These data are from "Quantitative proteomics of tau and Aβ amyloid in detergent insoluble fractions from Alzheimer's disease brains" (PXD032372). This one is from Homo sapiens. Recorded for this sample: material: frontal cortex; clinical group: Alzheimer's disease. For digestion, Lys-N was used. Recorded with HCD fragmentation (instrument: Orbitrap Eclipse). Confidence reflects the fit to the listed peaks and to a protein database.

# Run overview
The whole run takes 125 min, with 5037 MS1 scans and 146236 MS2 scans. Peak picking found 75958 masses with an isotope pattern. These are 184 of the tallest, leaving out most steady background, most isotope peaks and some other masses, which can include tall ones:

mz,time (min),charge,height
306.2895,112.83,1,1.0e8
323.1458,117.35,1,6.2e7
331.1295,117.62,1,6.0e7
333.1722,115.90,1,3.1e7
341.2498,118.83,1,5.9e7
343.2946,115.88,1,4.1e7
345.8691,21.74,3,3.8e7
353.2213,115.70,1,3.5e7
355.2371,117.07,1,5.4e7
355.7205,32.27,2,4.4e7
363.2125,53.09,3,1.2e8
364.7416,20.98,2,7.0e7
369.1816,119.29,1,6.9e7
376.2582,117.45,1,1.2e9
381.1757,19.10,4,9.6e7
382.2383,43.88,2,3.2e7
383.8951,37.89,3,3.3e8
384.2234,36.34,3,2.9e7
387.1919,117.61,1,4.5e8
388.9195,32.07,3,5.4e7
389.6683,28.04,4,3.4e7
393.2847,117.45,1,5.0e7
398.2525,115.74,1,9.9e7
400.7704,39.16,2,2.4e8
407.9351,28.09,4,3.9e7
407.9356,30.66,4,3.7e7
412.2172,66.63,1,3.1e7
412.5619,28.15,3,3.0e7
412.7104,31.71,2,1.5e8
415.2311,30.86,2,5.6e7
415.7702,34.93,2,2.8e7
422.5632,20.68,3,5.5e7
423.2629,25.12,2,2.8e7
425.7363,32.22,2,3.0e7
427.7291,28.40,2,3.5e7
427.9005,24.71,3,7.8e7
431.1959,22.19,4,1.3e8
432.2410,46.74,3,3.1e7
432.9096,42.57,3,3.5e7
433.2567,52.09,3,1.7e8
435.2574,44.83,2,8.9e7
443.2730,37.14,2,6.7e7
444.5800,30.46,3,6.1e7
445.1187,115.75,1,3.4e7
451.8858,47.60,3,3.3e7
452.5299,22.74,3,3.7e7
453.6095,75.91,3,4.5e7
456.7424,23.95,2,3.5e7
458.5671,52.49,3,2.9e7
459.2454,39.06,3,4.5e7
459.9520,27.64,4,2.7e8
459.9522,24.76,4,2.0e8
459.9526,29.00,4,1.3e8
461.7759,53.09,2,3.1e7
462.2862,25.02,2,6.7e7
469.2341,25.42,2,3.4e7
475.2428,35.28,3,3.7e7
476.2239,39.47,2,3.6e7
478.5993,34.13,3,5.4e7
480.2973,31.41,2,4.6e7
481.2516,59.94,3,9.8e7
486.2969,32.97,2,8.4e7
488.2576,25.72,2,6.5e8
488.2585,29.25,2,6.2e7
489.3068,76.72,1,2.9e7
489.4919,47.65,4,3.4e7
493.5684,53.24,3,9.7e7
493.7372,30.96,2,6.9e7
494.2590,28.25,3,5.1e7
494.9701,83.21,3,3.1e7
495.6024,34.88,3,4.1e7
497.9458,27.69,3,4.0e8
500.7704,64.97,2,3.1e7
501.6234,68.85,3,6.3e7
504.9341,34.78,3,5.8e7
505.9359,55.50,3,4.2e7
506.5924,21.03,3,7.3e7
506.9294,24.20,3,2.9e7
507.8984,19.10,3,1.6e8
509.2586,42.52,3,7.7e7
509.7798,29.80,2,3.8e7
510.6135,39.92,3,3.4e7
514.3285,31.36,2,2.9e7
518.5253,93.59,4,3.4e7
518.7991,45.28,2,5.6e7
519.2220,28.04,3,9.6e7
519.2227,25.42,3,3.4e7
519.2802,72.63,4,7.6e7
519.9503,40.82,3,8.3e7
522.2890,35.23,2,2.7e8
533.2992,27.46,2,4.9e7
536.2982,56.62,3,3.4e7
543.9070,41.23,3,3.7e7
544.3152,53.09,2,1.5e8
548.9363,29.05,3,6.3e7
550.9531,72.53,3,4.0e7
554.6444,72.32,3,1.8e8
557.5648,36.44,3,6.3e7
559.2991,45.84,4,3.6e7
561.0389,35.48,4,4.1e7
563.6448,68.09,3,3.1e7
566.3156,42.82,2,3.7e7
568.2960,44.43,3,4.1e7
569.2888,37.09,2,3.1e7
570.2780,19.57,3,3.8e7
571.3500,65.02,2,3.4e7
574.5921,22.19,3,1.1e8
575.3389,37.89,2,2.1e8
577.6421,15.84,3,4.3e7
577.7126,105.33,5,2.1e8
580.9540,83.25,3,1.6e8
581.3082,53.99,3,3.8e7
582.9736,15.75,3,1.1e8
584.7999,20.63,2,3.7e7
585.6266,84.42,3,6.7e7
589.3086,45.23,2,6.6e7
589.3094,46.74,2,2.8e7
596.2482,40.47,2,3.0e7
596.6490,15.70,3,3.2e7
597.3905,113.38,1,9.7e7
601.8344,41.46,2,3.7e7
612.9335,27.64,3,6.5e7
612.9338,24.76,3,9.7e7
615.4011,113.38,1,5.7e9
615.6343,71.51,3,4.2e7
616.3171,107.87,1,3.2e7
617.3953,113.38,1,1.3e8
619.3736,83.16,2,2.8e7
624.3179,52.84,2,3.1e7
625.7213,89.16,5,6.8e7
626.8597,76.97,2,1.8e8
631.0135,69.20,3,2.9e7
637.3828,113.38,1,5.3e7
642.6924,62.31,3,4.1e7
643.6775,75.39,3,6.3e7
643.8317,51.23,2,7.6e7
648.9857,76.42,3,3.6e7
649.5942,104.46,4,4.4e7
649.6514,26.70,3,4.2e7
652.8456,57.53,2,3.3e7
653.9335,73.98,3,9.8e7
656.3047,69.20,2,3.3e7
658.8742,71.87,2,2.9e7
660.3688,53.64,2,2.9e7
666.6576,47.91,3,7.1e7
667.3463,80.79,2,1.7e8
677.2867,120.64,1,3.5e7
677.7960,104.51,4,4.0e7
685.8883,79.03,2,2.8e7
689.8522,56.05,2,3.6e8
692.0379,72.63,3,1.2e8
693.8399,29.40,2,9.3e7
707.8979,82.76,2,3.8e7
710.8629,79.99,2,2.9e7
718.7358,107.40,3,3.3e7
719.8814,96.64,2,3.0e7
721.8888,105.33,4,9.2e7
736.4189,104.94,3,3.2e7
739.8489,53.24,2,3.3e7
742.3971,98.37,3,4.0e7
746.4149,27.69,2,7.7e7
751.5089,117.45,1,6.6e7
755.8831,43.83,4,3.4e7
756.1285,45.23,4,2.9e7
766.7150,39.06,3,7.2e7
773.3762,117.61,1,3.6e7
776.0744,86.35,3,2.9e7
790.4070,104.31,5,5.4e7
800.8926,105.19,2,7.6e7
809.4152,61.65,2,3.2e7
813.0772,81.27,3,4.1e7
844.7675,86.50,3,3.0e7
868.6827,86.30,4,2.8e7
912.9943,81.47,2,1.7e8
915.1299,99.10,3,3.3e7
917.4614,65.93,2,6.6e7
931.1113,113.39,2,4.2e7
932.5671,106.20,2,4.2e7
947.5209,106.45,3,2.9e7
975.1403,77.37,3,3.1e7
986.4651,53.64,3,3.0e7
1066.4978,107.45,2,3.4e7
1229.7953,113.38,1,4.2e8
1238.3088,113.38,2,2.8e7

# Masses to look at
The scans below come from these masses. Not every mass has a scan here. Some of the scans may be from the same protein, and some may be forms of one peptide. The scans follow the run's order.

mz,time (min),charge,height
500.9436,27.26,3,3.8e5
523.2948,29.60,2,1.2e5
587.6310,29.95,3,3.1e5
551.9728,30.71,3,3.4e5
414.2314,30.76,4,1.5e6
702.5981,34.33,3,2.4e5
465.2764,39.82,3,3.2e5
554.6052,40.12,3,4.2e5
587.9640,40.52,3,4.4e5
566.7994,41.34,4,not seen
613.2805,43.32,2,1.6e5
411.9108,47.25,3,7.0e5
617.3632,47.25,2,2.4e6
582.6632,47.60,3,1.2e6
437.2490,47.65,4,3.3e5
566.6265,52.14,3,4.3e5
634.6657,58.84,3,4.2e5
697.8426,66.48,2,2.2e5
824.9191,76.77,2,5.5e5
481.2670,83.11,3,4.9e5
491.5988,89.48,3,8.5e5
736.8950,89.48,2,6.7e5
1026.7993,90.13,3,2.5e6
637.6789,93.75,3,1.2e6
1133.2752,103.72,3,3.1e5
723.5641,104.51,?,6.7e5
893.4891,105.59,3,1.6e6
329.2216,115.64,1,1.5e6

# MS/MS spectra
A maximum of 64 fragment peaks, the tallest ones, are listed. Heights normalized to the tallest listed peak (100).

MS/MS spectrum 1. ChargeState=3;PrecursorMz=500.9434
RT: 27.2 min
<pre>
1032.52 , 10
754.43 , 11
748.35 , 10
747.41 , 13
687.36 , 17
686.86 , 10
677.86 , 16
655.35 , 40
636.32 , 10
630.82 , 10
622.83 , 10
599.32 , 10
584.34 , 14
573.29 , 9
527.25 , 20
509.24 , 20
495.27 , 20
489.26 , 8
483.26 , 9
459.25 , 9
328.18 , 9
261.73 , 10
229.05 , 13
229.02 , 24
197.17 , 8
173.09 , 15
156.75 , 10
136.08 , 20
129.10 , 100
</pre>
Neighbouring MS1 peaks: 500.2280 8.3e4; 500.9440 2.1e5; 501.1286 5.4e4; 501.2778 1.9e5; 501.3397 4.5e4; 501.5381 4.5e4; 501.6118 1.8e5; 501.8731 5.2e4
Fragment annotation:
- y1-H2O, 129.10
- immonium Y, 136.08
- y6^2, 328.18
- y8^2, 459.25
- precursor-NH3^3, 495.27
- y5-H2O, 509.24
- y5, 527.25
- y10^2, 573.29
- b5, 584.34
- y11^2, 622.83
- y6, 655.35
- b12^2, 677.86
- y12^2, 686.86
- b6, 747.41
- y7, 754.43
- y9, 1032.52
Possible sequences:
* KQVLDYVKEGGHK	firm, 99%

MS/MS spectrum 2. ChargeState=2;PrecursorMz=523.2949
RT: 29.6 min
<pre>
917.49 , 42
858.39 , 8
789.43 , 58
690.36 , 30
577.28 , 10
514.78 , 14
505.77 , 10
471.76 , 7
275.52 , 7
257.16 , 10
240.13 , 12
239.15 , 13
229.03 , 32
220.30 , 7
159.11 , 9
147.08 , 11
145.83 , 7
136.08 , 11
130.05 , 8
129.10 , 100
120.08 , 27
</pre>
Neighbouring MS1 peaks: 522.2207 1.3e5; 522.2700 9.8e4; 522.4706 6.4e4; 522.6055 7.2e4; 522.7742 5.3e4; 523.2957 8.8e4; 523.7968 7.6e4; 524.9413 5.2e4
Fragment annotation:
- b2-H2O, 239.15
- b2-NH3, 240.13
- b2, 257.16
- precursor-NH3^2, 514.78
- y4, 577.28
- y5, 690.36
- y6, 789.43
- y7, 917.49
Possible sequences:
* KQVLERLC(cam)	good, 95%

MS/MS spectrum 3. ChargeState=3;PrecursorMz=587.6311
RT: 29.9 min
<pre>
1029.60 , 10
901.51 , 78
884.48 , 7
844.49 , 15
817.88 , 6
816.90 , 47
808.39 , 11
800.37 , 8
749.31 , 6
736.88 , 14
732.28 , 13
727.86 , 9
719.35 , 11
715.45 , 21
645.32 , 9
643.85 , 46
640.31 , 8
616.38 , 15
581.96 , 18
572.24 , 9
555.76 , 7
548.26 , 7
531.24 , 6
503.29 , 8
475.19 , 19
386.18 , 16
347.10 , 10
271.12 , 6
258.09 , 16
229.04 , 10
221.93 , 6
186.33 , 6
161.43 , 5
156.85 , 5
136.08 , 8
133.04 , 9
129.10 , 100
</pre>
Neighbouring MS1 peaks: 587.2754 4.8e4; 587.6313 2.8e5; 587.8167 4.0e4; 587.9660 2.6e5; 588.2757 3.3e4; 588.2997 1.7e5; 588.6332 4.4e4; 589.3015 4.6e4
Fragment annotation:
- immonium C(cam), 133.04
- PC(cam) internal, 258.09
- b2-H2O, 271.12
- C(cam)GE internal, 347.10
- PC(cam)K internal, 386.18
- b4, 475.19
- y4, 503.29
- b5, 572.24
- precursor-NH3^3, 581.96
- y5, 616.38
- y11^2, 643.85
- y6, 715.45
- b6, 732.28
- y13^2, 736.88
- y14-NH3^2, 808.39
- y14^2, 816.90
- y7, 844.49
- y8-NH3, 884.48
- y8, 901.51
- y9, 1029.60
Possible sequences:
* KC(cam)GEPC(cam)KGEVLRVQT	firm, 99%

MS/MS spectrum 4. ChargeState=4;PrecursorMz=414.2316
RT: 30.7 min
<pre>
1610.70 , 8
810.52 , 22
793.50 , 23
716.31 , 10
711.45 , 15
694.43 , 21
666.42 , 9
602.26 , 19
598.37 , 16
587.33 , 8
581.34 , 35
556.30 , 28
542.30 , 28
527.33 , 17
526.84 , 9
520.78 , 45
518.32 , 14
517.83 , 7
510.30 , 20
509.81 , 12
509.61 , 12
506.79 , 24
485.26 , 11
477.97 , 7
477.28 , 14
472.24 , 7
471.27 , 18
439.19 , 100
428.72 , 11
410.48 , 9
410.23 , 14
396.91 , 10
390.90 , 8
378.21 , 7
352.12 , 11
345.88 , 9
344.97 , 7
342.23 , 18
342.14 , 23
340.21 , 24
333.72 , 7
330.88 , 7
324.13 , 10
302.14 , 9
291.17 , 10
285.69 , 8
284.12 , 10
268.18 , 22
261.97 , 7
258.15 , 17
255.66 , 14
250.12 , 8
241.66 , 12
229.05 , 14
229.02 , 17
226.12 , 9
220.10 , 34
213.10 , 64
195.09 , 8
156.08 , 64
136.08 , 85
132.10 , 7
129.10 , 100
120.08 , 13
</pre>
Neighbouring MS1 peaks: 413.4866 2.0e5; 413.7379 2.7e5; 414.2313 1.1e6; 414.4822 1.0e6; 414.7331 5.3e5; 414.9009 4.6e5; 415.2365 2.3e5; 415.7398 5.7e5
Fragment annotation:
- immonium Y, 136.08
- y1, 156.08
- y2-H2O, 195.09
- y2, 213.10
- y4^2, 220.10
- b4-NH3^2, 255.66
- b2-NH3, 268.18
- PEG internal, 284.12
- b5-NH3^2, 291.17
- y3-H2O, 324.13
- y3, 342.14
- y4, 439.19
- y8^2, 472.24
- b4-NH3, 510.30
- b9-H2O^2, 517.83
- b9-NH3^2, 518.32
- b9^2, 526.84
- b4, 527.33
- b5-NH3, 581.34
- b5, 598.37
- y5, 602.26
- b6-NH3, 694.43
- b6, 711.45
- y6, 716.31
- b7-NH3, 793.50
- b7, 810.52
Possible sequences:
* KRIEAIVKNYPEGH	firm, 99%

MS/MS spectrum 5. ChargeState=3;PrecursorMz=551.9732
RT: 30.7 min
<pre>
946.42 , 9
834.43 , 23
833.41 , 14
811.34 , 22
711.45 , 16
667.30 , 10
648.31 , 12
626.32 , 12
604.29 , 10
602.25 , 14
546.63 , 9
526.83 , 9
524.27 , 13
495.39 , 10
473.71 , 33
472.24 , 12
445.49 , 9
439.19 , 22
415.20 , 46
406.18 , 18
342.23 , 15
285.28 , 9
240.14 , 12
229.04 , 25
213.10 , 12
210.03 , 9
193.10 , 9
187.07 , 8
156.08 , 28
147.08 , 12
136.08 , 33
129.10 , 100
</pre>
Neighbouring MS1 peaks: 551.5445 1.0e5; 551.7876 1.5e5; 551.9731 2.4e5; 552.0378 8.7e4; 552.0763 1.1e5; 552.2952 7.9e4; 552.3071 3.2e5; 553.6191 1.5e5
The same neutral mass as scan 4, at another charge and at about the same time. Recurring here: scan 4's b6, b9^2, y1, y2, y4, y5 and y8^2.
Fragment annotation:
- immonium Y, 136.08
- y1, 156.08
- y2, 213.10
- y4, 439.19
- y8^2, 472.24
- b9^2, 526.83
- y5, 602.25
- b6, 711.45
Possible sequences:
* KRIEAIVKNYPEGH	good, 90%

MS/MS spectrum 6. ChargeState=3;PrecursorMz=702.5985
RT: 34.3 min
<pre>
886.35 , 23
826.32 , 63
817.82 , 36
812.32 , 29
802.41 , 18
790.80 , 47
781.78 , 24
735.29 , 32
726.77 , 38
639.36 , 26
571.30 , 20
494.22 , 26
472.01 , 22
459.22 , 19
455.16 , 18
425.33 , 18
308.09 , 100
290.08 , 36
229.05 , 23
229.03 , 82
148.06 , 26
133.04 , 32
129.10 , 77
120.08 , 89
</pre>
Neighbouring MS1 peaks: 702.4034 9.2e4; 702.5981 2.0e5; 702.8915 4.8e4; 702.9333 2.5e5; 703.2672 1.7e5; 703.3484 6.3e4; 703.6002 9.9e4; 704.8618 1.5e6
Fragment annotation:
- immonium F, 120.08
- immonium C(cam), 133.04
- y1, 148.06
- y2-H2O, 290.08
- y2, 308.09
- y3, 455.16
- b4, 494.22
- b13^2, 726.77
- b14-H2O^2, 781.78
- b14^2, 790.80
- b15^2, 826.32
Possible sequences:
* KYSDASDC(cam)HGEDSQAFC(cam)E	good, 90%

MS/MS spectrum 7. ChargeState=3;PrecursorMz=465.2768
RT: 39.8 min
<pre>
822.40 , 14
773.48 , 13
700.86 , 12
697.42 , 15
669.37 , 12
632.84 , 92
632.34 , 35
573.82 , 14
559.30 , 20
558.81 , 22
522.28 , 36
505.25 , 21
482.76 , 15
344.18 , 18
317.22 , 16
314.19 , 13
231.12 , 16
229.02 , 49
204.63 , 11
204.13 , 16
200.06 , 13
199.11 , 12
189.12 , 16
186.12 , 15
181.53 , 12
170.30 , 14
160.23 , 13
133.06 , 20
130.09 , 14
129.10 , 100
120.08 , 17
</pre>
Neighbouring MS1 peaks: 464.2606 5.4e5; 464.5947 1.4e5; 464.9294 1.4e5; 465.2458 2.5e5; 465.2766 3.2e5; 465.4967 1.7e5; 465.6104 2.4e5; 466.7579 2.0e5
Fragment annotation:
- b2-H2O^2, 120.08
- y1-H2O, 129.10
- y1-NH3, 130.09
- y2-H2O, 186.12
- y2, 204.13
- y3, 317.22
- IET internal, 344.18
- b8^2, 482.76
- b4-NH3, 505.25
- b4, 522.28
- y7, 773.48
Possible sequences:
* KQQHVIETLIGK	good, 90%

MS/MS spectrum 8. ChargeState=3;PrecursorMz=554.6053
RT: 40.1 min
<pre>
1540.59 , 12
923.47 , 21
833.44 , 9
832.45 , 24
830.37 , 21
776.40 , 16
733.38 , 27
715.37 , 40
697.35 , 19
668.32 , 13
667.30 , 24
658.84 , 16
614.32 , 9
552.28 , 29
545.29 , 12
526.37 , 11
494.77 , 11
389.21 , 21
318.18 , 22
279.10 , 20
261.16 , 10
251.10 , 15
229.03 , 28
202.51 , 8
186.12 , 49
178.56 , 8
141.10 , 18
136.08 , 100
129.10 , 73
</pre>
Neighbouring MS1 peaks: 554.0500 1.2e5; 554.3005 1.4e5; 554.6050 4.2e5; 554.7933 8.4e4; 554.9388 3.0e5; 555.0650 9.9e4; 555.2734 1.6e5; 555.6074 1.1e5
Fragment annotation:
- immonium Y, 136.08
- GK internal, 186.12
- YD-CO internal, 251.10
- y2, 261.16
- YD internal, 279.10
- y3, 318.18
- y4, 389.21
- b5, 545.29
- y5, 552.28
- b6-H2O, 614.32
- y6, 667.30
- b7, 733.38
- y7, 830.37
- b8, 832.45
Possible sequences:
* KLTSDSTVYDYAGKN	firm, 99%

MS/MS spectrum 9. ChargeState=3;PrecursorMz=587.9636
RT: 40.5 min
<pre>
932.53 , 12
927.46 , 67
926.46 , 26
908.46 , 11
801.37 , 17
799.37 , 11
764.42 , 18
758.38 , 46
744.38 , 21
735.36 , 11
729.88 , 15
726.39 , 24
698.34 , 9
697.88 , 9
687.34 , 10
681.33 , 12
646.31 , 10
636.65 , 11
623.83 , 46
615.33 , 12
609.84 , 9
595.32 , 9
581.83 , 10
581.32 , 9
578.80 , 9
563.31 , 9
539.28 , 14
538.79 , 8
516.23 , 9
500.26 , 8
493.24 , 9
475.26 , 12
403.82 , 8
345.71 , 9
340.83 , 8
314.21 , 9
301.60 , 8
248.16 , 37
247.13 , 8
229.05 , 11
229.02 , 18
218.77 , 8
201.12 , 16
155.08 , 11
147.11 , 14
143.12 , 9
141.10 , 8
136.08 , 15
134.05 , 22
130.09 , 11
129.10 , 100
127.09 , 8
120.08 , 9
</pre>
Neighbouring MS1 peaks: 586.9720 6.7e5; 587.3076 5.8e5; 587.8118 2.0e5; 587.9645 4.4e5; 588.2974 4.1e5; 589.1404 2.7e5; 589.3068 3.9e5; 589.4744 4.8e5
Fragment annotation:
- y1, 134.05
- b3-H2O^2, 141.10
- y2, 247.13
- y5, 516.23
- b10^2, 538.79
- b11^2, 595.32
- b12^2, 623.83
- b14^2, 729.88
- b15^2, 758.38
Possible sequences:
* KAVANTM(ox)RTSLGPN(deam)GLD	good, 85%

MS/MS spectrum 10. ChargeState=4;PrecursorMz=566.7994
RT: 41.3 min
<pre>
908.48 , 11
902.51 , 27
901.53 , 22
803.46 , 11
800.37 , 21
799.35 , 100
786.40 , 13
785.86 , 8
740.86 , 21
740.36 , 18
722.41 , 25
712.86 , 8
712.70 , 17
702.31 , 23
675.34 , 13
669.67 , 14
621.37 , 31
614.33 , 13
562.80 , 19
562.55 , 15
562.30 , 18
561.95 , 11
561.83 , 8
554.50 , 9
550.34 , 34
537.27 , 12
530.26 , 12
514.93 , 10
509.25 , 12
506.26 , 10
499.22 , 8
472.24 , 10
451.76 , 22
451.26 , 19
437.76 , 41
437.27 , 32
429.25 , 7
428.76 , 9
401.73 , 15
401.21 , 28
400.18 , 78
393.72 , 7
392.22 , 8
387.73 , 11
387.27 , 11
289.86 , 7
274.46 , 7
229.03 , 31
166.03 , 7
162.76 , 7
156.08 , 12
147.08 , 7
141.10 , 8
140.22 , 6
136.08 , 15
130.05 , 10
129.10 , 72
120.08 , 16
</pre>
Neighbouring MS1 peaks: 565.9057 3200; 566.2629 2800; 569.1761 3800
Fragment annotation:
- immonium F, 120.08
- immonium Y, 136.08
- y3, 387.27
- b13^3, 514.93
- y4, 550.34
- precursor-H2O^4, 562.30
- precursor-NH3^4, 562.55
- precursor-NH3^4 iso1, 562.80
- b10^2, 614.33
- y5, 621.37
- y18^3, 712.70
- y6, 722.41
- y8, 908.48
Possible sequences:
* KLDNTKFRSHEGETAYIRV	good, 90%

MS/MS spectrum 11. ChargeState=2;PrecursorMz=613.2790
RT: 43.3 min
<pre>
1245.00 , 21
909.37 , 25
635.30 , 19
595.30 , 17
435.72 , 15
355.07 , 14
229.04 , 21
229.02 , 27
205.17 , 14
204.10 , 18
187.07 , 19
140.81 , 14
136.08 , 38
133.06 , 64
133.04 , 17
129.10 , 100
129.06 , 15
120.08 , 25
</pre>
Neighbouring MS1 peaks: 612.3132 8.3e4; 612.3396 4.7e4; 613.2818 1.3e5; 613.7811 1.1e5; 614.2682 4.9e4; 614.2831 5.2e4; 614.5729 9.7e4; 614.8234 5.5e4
Fragment annotation:
- immonium C(cam), 133.04
- y1, 133.06
- immonium Y, 136.08
- y2-NH3, 187.07
- y2, 204.10
- b5, 635.30
- b7, 909.37
Possible sequences:
* KYDVENC(cam)LAN	good, 90%

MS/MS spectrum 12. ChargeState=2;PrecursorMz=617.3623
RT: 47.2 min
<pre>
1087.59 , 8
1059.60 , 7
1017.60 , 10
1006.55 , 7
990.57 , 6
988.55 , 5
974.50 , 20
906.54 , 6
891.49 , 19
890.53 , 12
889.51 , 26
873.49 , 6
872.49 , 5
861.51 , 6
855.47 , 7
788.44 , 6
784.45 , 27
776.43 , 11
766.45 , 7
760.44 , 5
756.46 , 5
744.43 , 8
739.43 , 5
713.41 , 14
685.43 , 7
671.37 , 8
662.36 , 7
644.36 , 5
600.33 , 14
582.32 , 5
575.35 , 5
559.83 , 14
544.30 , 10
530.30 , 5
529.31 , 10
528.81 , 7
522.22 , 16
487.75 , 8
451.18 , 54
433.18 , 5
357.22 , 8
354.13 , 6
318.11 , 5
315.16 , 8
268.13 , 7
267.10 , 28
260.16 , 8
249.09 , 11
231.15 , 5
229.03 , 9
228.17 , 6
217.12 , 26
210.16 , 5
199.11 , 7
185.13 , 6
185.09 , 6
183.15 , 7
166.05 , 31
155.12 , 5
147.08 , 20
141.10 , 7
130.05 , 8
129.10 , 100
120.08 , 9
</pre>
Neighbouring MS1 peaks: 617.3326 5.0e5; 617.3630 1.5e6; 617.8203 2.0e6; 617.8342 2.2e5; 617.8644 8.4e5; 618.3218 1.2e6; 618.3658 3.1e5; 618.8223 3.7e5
Fragment annotation:
- immonium F, 120.08
- y2-H2O, 199.11
- b2-H2O, 210.16
- y2, 217.12
- b2, 228.17
- b10^2, 559.83
- b5, 575.35
- b7, 776.43
- b8-NH3, 872.49
- b8, 889.51
- y9-H2O, 988.55
- y9, 1006.55
- b9, 1017.60
Possible sequences:
* KVFTVSNIKTP	firm, 99%

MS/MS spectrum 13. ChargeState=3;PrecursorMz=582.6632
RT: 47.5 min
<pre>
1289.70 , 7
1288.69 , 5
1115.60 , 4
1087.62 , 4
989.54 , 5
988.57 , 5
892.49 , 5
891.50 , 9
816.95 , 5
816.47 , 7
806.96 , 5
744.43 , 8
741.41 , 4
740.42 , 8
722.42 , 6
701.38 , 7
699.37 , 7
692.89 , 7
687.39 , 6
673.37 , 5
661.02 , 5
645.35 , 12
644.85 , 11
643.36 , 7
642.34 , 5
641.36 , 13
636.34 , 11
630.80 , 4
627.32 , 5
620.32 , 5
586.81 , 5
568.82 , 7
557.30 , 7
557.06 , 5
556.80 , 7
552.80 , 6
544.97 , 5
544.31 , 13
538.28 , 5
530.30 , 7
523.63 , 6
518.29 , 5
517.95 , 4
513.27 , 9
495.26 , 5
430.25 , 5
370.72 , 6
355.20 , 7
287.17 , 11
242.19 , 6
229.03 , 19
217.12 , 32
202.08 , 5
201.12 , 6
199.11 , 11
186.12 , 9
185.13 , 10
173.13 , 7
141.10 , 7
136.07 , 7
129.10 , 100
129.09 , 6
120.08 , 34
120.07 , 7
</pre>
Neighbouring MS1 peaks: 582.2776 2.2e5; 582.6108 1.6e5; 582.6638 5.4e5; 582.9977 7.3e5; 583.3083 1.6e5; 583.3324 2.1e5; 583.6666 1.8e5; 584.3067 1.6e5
Compared with scan 12, this peptide measures about 512.26 Da heavier. Recurring here: scan 12's y2. Moved by the same mass: scan 12's b2 to 740.42 (b7 here), b5 to 1087.62 (b10 here), b7 to 1288.69 (b12 here).
Fragment annotation:
- immonium F, 120.08
- b2, 186.12
- y2-H2O, 199.11
- y2, 217.12
- b3, 287.17
- PEK internal, 355.20
- b7^2, 370.72
- y8^2, 430.25
- b5-H2O, 495.26
- b5, 513.27
- b10^2, 544.31
- b12-NH3^2, 636.34
- b6, 641.36
- y6-NH3, 642.34
- b12^2, 644.85
- b12^2 iso1, 645.35
- y12-NH3^2, 673.37
- b13^2, 701.38
- b7-H2O, 722.42
- b7, 740.42
- y7-NH3, 741.41
- b15-H2O^2, 806.96
- y9-NH3, 989.54
- b10, 1087.62
- b12, 1288.69
- b12 iso1, 1289.70
Possible sequences:
* KGTPEKVFTVSNIKTP	firm, 99%

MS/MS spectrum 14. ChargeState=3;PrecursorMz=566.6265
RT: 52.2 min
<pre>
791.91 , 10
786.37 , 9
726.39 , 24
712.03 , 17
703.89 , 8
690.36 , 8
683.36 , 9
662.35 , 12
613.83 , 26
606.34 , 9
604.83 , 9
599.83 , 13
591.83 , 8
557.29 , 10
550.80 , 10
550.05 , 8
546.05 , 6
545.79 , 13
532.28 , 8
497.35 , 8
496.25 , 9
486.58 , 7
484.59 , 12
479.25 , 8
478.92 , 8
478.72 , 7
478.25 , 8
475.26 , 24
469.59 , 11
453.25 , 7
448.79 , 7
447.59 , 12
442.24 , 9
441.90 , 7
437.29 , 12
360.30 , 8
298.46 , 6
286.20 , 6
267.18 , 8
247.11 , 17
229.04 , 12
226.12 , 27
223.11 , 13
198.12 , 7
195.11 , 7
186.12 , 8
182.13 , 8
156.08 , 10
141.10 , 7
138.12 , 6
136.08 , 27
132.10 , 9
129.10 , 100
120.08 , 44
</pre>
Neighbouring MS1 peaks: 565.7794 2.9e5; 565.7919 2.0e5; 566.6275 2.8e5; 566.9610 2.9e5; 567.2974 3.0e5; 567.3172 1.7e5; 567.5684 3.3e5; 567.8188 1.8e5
Fragment annotation:
- immonium F, 120.08
- b2, 186.12
- y2, 247.11
- b3-H2O, 267.18
- b5, 497.35
- b11-H2O^2, 604.83
- b11^2, 613.83
- b12^2, 662.35
- b13^2, 726.39
- b14^2, 791.91
Possible sequences:
* KGVIVDKDFSHPQMP	good, 90%

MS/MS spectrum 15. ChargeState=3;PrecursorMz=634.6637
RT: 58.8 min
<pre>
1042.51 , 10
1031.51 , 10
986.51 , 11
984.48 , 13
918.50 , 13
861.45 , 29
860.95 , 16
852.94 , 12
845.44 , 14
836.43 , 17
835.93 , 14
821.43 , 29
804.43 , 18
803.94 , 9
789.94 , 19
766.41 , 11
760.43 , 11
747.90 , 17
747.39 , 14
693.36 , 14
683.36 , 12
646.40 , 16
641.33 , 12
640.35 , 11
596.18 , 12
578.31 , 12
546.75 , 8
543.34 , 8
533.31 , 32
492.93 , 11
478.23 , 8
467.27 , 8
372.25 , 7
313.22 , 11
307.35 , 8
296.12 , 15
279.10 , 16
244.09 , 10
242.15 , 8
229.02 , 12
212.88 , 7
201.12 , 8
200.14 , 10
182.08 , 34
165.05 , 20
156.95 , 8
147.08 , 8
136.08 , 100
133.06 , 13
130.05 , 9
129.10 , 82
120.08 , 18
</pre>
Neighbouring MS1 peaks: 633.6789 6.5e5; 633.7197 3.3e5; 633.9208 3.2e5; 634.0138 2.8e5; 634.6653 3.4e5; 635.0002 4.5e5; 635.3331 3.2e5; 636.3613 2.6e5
Fragment annotation:
- immonium Y, 136.08
- y1, 182.08
- b2, 200.14
- QL internal, 242.15
- y2-NH3, 279.10
- y2, 296.12
- b3, 313.22
- b5, 533.31
- b6, 646.40
- b12^2, 683.36
- y5, 693.36
- b13^2, 747.39
- b13^2 iso1, 747.90
- b7, 760.43
- b14^2, 803.94
- y6, 821.43
- b15^2, 860.95
- b15^2 iso1, 861.45
- b9, 918.50
- y7, 984.48
Possible sequences:
* KAIGYLNTGYQRQLNY	firm, 99%

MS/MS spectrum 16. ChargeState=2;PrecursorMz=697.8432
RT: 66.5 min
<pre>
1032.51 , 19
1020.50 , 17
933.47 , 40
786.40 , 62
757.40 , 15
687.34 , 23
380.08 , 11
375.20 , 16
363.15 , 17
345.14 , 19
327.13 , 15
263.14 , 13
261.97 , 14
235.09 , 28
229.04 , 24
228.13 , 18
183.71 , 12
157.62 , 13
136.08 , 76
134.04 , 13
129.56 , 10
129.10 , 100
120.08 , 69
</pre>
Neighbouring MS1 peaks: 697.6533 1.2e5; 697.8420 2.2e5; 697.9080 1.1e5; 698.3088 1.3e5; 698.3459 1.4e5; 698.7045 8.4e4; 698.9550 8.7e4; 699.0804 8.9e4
Fragment annotation:
- immonium F, 120.08
- y1, 134.04
- y2, 235.09
- y3-H2O, 345.14
- y3, 363.15
- FVQ internal, 375.20
- b6, 687.34
- b7, 786.40
- b8, 933.47
Possible sequences:
* KNEDSLVFVQTD	firm, 99%

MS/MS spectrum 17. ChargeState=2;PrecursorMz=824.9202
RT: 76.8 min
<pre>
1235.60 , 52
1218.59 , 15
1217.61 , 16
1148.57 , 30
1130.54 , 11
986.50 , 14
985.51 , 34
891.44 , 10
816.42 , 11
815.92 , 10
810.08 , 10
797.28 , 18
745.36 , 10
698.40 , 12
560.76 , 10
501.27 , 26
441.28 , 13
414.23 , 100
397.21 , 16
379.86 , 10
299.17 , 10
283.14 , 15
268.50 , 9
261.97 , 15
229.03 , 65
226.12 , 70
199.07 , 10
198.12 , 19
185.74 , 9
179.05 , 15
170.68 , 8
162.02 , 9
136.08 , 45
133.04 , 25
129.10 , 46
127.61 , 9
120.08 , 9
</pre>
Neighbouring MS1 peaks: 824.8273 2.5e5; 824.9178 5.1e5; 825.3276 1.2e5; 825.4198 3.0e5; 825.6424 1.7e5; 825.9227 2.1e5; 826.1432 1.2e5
Fragment annotation:
- immonium Y, 136.08
- PQ-CO internal, 198.12
- PQ internal, 226.12
- PQG internal, 283.14
- y4-NH3, 397.21
- y4, 414.23
- b5, 441.28
- y5, 501.27
- b7, 698.40
- b10, 985.51
- b11, 1148.57
- b12, 1235.60
Possible sequences:
* KLAGAWASEAYSPQGL	good, 90%

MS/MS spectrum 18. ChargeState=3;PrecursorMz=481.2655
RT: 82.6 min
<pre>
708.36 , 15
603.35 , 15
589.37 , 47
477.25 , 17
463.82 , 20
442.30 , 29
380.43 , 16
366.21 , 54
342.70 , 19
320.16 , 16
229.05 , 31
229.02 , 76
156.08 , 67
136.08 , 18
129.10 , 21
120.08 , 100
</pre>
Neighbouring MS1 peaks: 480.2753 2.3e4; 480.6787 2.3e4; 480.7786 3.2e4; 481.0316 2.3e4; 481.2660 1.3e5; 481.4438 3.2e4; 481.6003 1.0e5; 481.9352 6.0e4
Fragment annotation:
- immonium F, 120.08
- y1, 156.08
- y3, 366.21
- b4, 442.30
- y4-H2O, 477.25
- b5, 589.37
Possible sequences:
* KSLIFPNFEPLH	good, 90%

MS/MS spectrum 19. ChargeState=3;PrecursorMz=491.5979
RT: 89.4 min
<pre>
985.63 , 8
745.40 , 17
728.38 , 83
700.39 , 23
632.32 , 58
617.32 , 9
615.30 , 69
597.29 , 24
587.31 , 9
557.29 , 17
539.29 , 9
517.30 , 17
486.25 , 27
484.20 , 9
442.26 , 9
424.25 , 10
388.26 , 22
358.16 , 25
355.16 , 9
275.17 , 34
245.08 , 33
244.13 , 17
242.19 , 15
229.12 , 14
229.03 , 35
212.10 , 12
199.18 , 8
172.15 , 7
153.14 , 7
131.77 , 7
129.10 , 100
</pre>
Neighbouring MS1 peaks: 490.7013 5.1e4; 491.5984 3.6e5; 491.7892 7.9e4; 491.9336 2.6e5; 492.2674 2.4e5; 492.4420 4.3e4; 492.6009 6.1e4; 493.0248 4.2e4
Fragment annotation:
- DI internal, 229.12
- LK internal, 242.19
- b2, 244.13
- DE internal, 245.08
- y3, 275.17
- DIE internal, 358.16
- y4, 388.26
- b4, 486.25
- y5, 517.30
- a5, 587.31
- b5-H2O, 597.29
- b5, 615.30
- y6, 632.32
- a6, 700.39
- b6, 728.38
- y7, 745.40
Possible sequences:
* KDIEEIIDELKAG	firm, 99%

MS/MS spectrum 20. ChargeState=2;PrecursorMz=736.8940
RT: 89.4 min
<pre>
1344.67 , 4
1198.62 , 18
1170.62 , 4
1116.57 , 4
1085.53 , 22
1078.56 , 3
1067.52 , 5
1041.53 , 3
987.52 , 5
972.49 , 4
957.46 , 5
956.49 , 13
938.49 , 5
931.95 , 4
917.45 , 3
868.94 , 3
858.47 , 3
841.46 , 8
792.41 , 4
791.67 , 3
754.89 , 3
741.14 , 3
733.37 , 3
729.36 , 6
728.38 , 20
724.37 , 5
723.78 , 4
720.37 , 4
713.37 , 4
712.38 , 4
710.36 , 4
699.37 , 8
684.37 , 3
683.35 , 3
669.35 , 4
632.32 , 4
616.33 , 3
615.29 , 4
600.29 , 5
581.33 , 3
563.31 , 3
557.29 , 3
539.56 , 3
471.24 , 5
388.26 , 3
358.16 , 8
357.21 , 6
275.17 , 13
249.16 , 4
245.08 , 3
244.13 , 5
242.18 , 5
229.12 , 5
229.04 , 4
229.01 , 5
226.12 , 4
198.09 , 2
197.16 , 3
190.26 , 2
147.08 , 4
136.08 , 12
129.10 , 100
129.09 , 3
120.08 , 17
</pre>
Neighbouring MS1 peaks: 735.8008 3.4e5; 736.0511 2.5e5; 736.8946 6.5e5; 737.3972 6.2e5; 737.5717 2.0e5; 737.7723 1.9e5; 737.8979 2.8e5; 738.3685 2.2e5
Same neutral mass as scan 19, in a different charge state and at about the same time. Shared peaks include scan 19's b2, b5, b6, y3, y4 and y6.
Fragment annotation:
- y2, 147.08
- b2-H2O, 226.12
- b2, 244.13
- y3, 275.17
- b3, 357.21
- DIE internal, 358.16
- y4, 388.26
- EIID internal, 471.24
- b5, 615.29
- y6, 632.32
- b12^2, 699.37
- b6-H2O, 710.36
- b6, 728.38
- b7, 841.46
- b8-H2O, 938.49
- b8, 956.49
- y9, 987.52
- b9-H2O, 1067.52
- b9, 1085.53
- y10, 1116.57
- a10, 1170.62
- b10, 1198.62
- y12, 1344.67
Possible sequences:
* KDIEEIIDELKAG	firm, 99%

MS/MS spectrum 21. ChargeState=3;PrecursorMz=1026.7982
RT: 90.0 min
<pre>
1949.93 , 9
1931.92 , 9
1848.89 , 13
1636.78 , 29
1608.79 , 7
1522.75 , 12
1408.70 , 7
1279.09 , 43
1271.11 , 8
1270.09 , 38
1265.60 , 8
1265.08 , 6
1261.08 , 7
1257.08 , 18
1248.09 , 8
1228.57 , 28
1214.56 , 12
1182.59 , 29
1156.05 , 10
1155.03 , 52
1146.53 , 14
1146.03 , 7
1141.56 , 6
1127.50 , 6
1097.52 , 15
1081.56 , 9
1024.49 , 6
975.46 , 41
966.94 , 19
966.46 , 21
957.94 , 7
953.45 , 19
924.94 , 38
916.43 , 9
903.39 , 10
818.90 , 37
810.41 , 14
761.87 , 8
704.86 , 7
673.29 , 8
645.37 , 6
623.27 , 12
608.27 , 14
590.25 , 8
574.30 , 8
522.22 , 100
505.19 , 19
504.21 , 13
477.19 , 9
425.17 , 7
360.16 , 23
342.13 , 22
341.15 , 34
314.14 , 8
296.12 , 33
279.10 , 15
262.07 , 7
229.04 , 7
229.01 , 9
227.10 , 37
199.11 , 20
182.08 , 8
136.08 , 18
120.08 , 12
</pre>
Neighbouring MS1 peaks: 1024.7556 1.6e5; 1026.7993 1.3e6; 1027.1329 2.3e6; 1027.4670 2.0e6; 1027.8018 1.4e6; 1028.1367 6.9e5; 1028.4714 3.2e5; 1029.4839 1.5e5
Fragment annotation:
- immonium F, 120.08
- immonium Y, 136.08
- y1, 182.08
- TP internal, 199.11
- PE internal, 227.10
- y2-NH3, 279.10
- y2, 296.12
- b5, 314.14
- PEN internal, 341.15
- PFD internal, 360.16
- y3, 425.17
- y4-H2O, 504.21
- y4-NH3, 505.19
- y4, 522.22
- b7, 574.30
- PFDFT internal, 608.27
- y5, 623.27
- PDTPFD internal, 673.29
- b14^2, 704.86
- b15^2, 761.87
- b9, 810.41
- b16^2, 818.90
- b18-NH3^2, 916.43
- b18^2, 924.94
- b19-H2O^2, 966.46
- b19-NH3^2, 966.94
- b19^2, 975.46
- b11, 1081.56
- b21^2, 1097.52
- b22-H2O^2, 1146.03
- b22-NH3^2, 1146.53
- b22^2, 1155.03
- b12, 1182.59
- b23^2, 1228.57
- b24-H2O^2, 1270.09
- b24^2, 1279.09
- b14, 1408.70
- b15, 1522.75
- a16, 1608.79
- b16, 1636.78
- b18, 1848.89
- b19-H2O, 1931.92
- b19, 1949.93
Possible sequences:
* GAGGALFVHRDTPENNPDTPFDFTPENY	firm, 99%

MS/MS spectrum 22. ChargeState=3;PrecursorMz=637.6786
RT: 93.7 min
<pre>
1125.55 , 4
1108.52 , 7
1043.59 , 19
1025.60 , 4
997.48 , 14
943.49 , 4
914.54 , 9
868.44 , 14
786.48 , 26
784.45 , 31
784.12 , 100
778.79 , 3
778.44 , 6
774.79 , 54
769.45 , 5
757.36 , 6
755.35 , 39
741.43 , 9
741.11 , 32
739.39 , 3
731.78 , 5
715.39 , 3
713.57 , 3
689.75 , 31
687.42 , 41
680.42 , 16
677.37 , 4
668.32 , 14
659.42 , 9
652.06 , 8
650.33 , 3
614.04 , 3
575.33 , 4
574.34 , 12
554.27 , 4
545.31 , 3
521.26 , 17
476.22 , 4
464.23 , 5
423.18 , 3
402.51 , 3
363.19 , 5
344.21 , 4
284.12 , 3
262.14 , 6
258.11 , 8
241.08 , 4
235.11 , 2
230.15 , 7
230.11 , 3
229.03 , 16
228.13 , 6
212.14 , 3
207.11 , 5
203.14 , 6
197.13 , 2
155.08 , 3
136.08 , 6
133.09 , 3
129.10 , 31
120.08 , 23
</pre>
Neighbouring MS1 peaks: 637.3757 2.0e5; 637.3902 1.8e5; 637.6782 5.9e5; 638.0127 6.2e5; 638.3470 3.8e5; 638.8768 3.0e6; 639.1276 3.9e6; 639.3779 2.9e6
Fragment annotation:
- immonium F, 120.08
- y2, 262.14
- b7^2, 344.21
- y3, 363.19
- y4, 464.23
- y5, 521.26
- y10-H2O^2, 554.27
- b6, 574.34
- a7, 659.42
- y6, 668.32
- b7, 687.42
- b14-H2O^2, 715.39
- y7, 755.35
- b8-NH3, 769.45
- b8, 786.48
- y8, 868.44
- b9, 914.54
- y9, 997.48
- b10, 1043.59
- y10-NH3, 1108.52
- y10, 1125.55
Possible sequences:
* KLGFAGLVQEISFGTTKD	firm, 99%

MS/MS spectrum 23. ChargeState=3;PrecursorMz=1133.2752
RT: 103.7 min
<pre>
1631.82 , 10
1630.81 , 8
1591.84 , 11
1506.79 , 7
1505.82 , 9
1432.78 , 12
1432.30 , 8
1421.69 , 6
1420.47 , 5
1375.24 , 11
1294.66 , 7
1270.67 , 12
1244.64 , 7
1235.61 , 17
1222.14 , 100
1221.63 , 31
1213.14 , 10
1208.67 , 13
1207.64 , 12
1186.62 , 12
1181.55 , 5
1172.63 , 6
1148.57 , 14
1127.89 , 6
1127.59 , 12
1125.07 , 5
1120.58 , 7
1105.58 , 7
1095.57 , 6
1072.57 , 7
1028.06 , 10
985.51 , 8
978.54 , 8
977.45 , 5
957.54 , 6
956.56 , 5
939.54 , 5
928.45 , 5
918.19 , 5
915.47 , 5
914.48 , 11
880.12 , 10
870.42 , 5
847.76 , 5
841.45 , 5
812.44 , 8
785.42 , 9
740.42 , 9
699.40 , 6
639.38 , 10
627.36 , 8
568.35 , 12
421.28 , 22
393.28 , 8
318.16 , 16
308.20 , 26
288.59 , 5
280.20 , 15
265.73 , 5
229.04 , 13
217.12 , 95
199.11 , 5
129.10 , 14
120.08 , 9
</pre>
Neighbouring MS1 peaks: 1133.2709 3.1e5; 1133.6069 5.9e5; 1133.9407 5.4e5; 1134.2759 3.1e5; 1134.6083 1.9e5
Against scan 17, this peptide measures about 1748.98 Da heavier. The peaks in common include that scan's b10, b11 and b12.
Fragment annotation:
- immonium F, 120.08
- y2-H2O, 199.11
- y2, 217.12
- PPI internal, 308.20
- y3, 318.16
- PPII internal, 421.28
- PPIIF internal, 568.35
- b6, 627.36
- b8, 785.42
- b9, 914.48
- y9, 956.56
- b10, 985.51
- a11, 1120.58
- precursor-NH3^3, 1127.59
- b11, 1148.57
- b24-NH3^2, 1213.14
- b24^2, 1221.63
- b12, 1235.61
- b27^2, 1375.24
- b16, 1630.81
- b16 iso1, 1631.82
Possible sequences:
* KLAGAWASEAYSPQGLKPVVSTEAPPIIFATPT	good, 90%

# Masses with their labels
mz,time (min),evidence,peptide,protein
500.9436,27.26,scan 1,KQVLDYVKEGGHK,FARP1
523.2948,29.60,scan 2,KQVLERLC(cam),FARP1
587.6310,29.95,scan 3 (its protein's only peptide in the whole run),KC(cam)GEPC(cam)KGEVLRVQT,ABLIM1 (rests on one peptide)
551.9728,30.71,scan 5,KRIEAIVKNYPEGH,NDUFV2
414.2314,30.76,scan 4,KRIEAIVKNYPEGH,NDUFV2
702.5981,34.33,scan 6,KYSDASDC(cam)HGEDSQAFC(cam)E,A2M
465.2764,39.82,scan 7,KQQHVIETLIGK,CCT5
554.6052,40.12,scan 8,KLTSDSTVYDYAGKN,COX7A2L
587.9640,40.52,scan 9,KAVANTM(ox)RTSLGPN(deam)GLD,CCT5
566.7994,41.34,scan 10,KLDNTKFRSHEGETAYIRV,SRSF1
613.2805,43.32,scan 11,KYDVENC(cam)LAN,A2M
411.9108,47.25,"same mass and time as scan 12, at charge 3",KVFTVSNIKTP,SV2B
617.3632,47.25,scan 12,KVFTVSNIKTP,SV2B
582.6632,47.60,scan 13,KGTPEKVFTVSNIKTP,SV2B
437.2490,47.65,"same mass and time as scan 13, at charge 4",KGTPEKVFTVSNIKTP,SV2B
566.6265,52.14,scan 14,KGVIVDKDFSHPQMP,CCT5
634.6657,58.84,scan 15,KAIGYLNTGYQRQLNY,A2M
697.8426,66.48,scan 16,KNEDSLVFVQTD,A2M
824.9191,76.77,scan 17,KLAGAWASEAYSPQGL,COX7A2L
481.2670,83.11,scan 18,KSLIFPNFEPLH,FARP1
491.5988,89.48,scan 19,KDIEEIIDELKAG,NDUFV2
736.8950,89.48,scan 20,KDIEEIIDELKAG,NDUFV2
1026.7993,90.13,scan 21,GAGGALFVHRDTPENNPDTPFDFTPENY,NDUFV2
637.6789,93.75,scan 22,KLGFAGLVQEISFGTTKD,CCT5
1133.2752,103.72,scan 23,KLAGAWASEAYSPQGLKPVVSTEAPPIIFATPT,COX7A2L
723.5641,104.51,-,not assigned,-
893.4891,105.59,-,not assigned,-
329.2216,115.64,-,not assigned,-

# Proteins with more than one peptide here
- Scans 1, 2 and 18: 3 peptides of FERM, ARHGEF and pleckstrin domain-containing protein 1 (FARP1, Q9Y4F1). These scans cover residues 345-357, 581-592 and 693-700 of its 1045 residues.
- Scans 4, 5, 19, 20 and 21: 3 peptides of NADH dehydrogenase [ubiquinone] flavoprotein 2, mitochondrial (NDUFV2, P19404). These scans cover residues 33-74 and 199-211 of its 249 residues.
- Scans 6, 11, 15 and 16: 4 peptides of Alpha-2-macroglobulin (A2M, P01023). These scans cover residues 123-134, 271-288, 557-566 and 1003-1018 of its 1474 residues.
- Scans 7, 9, 14 and 22: 4 peptides of T-complex protein 1 subunit epsilon (CCT5, P48643). These scans cover residues 42-58, 226-240, 352-369 and 502-513 of its 541 residues.
- Scans 8, 17 and 23: 3 peptides of Cytochrome c oxidase subunit 7A2-like, mitochondrial (COX7A2L, O14548). These scans cover residues 11-58 of its 114 residues.
- Scans 12 and 13: 2 peptides of Synaptic vesicle glycoprotein 2B (SV2B, Q7L1I2). These scans cover residues 328-343 of its 683 residues.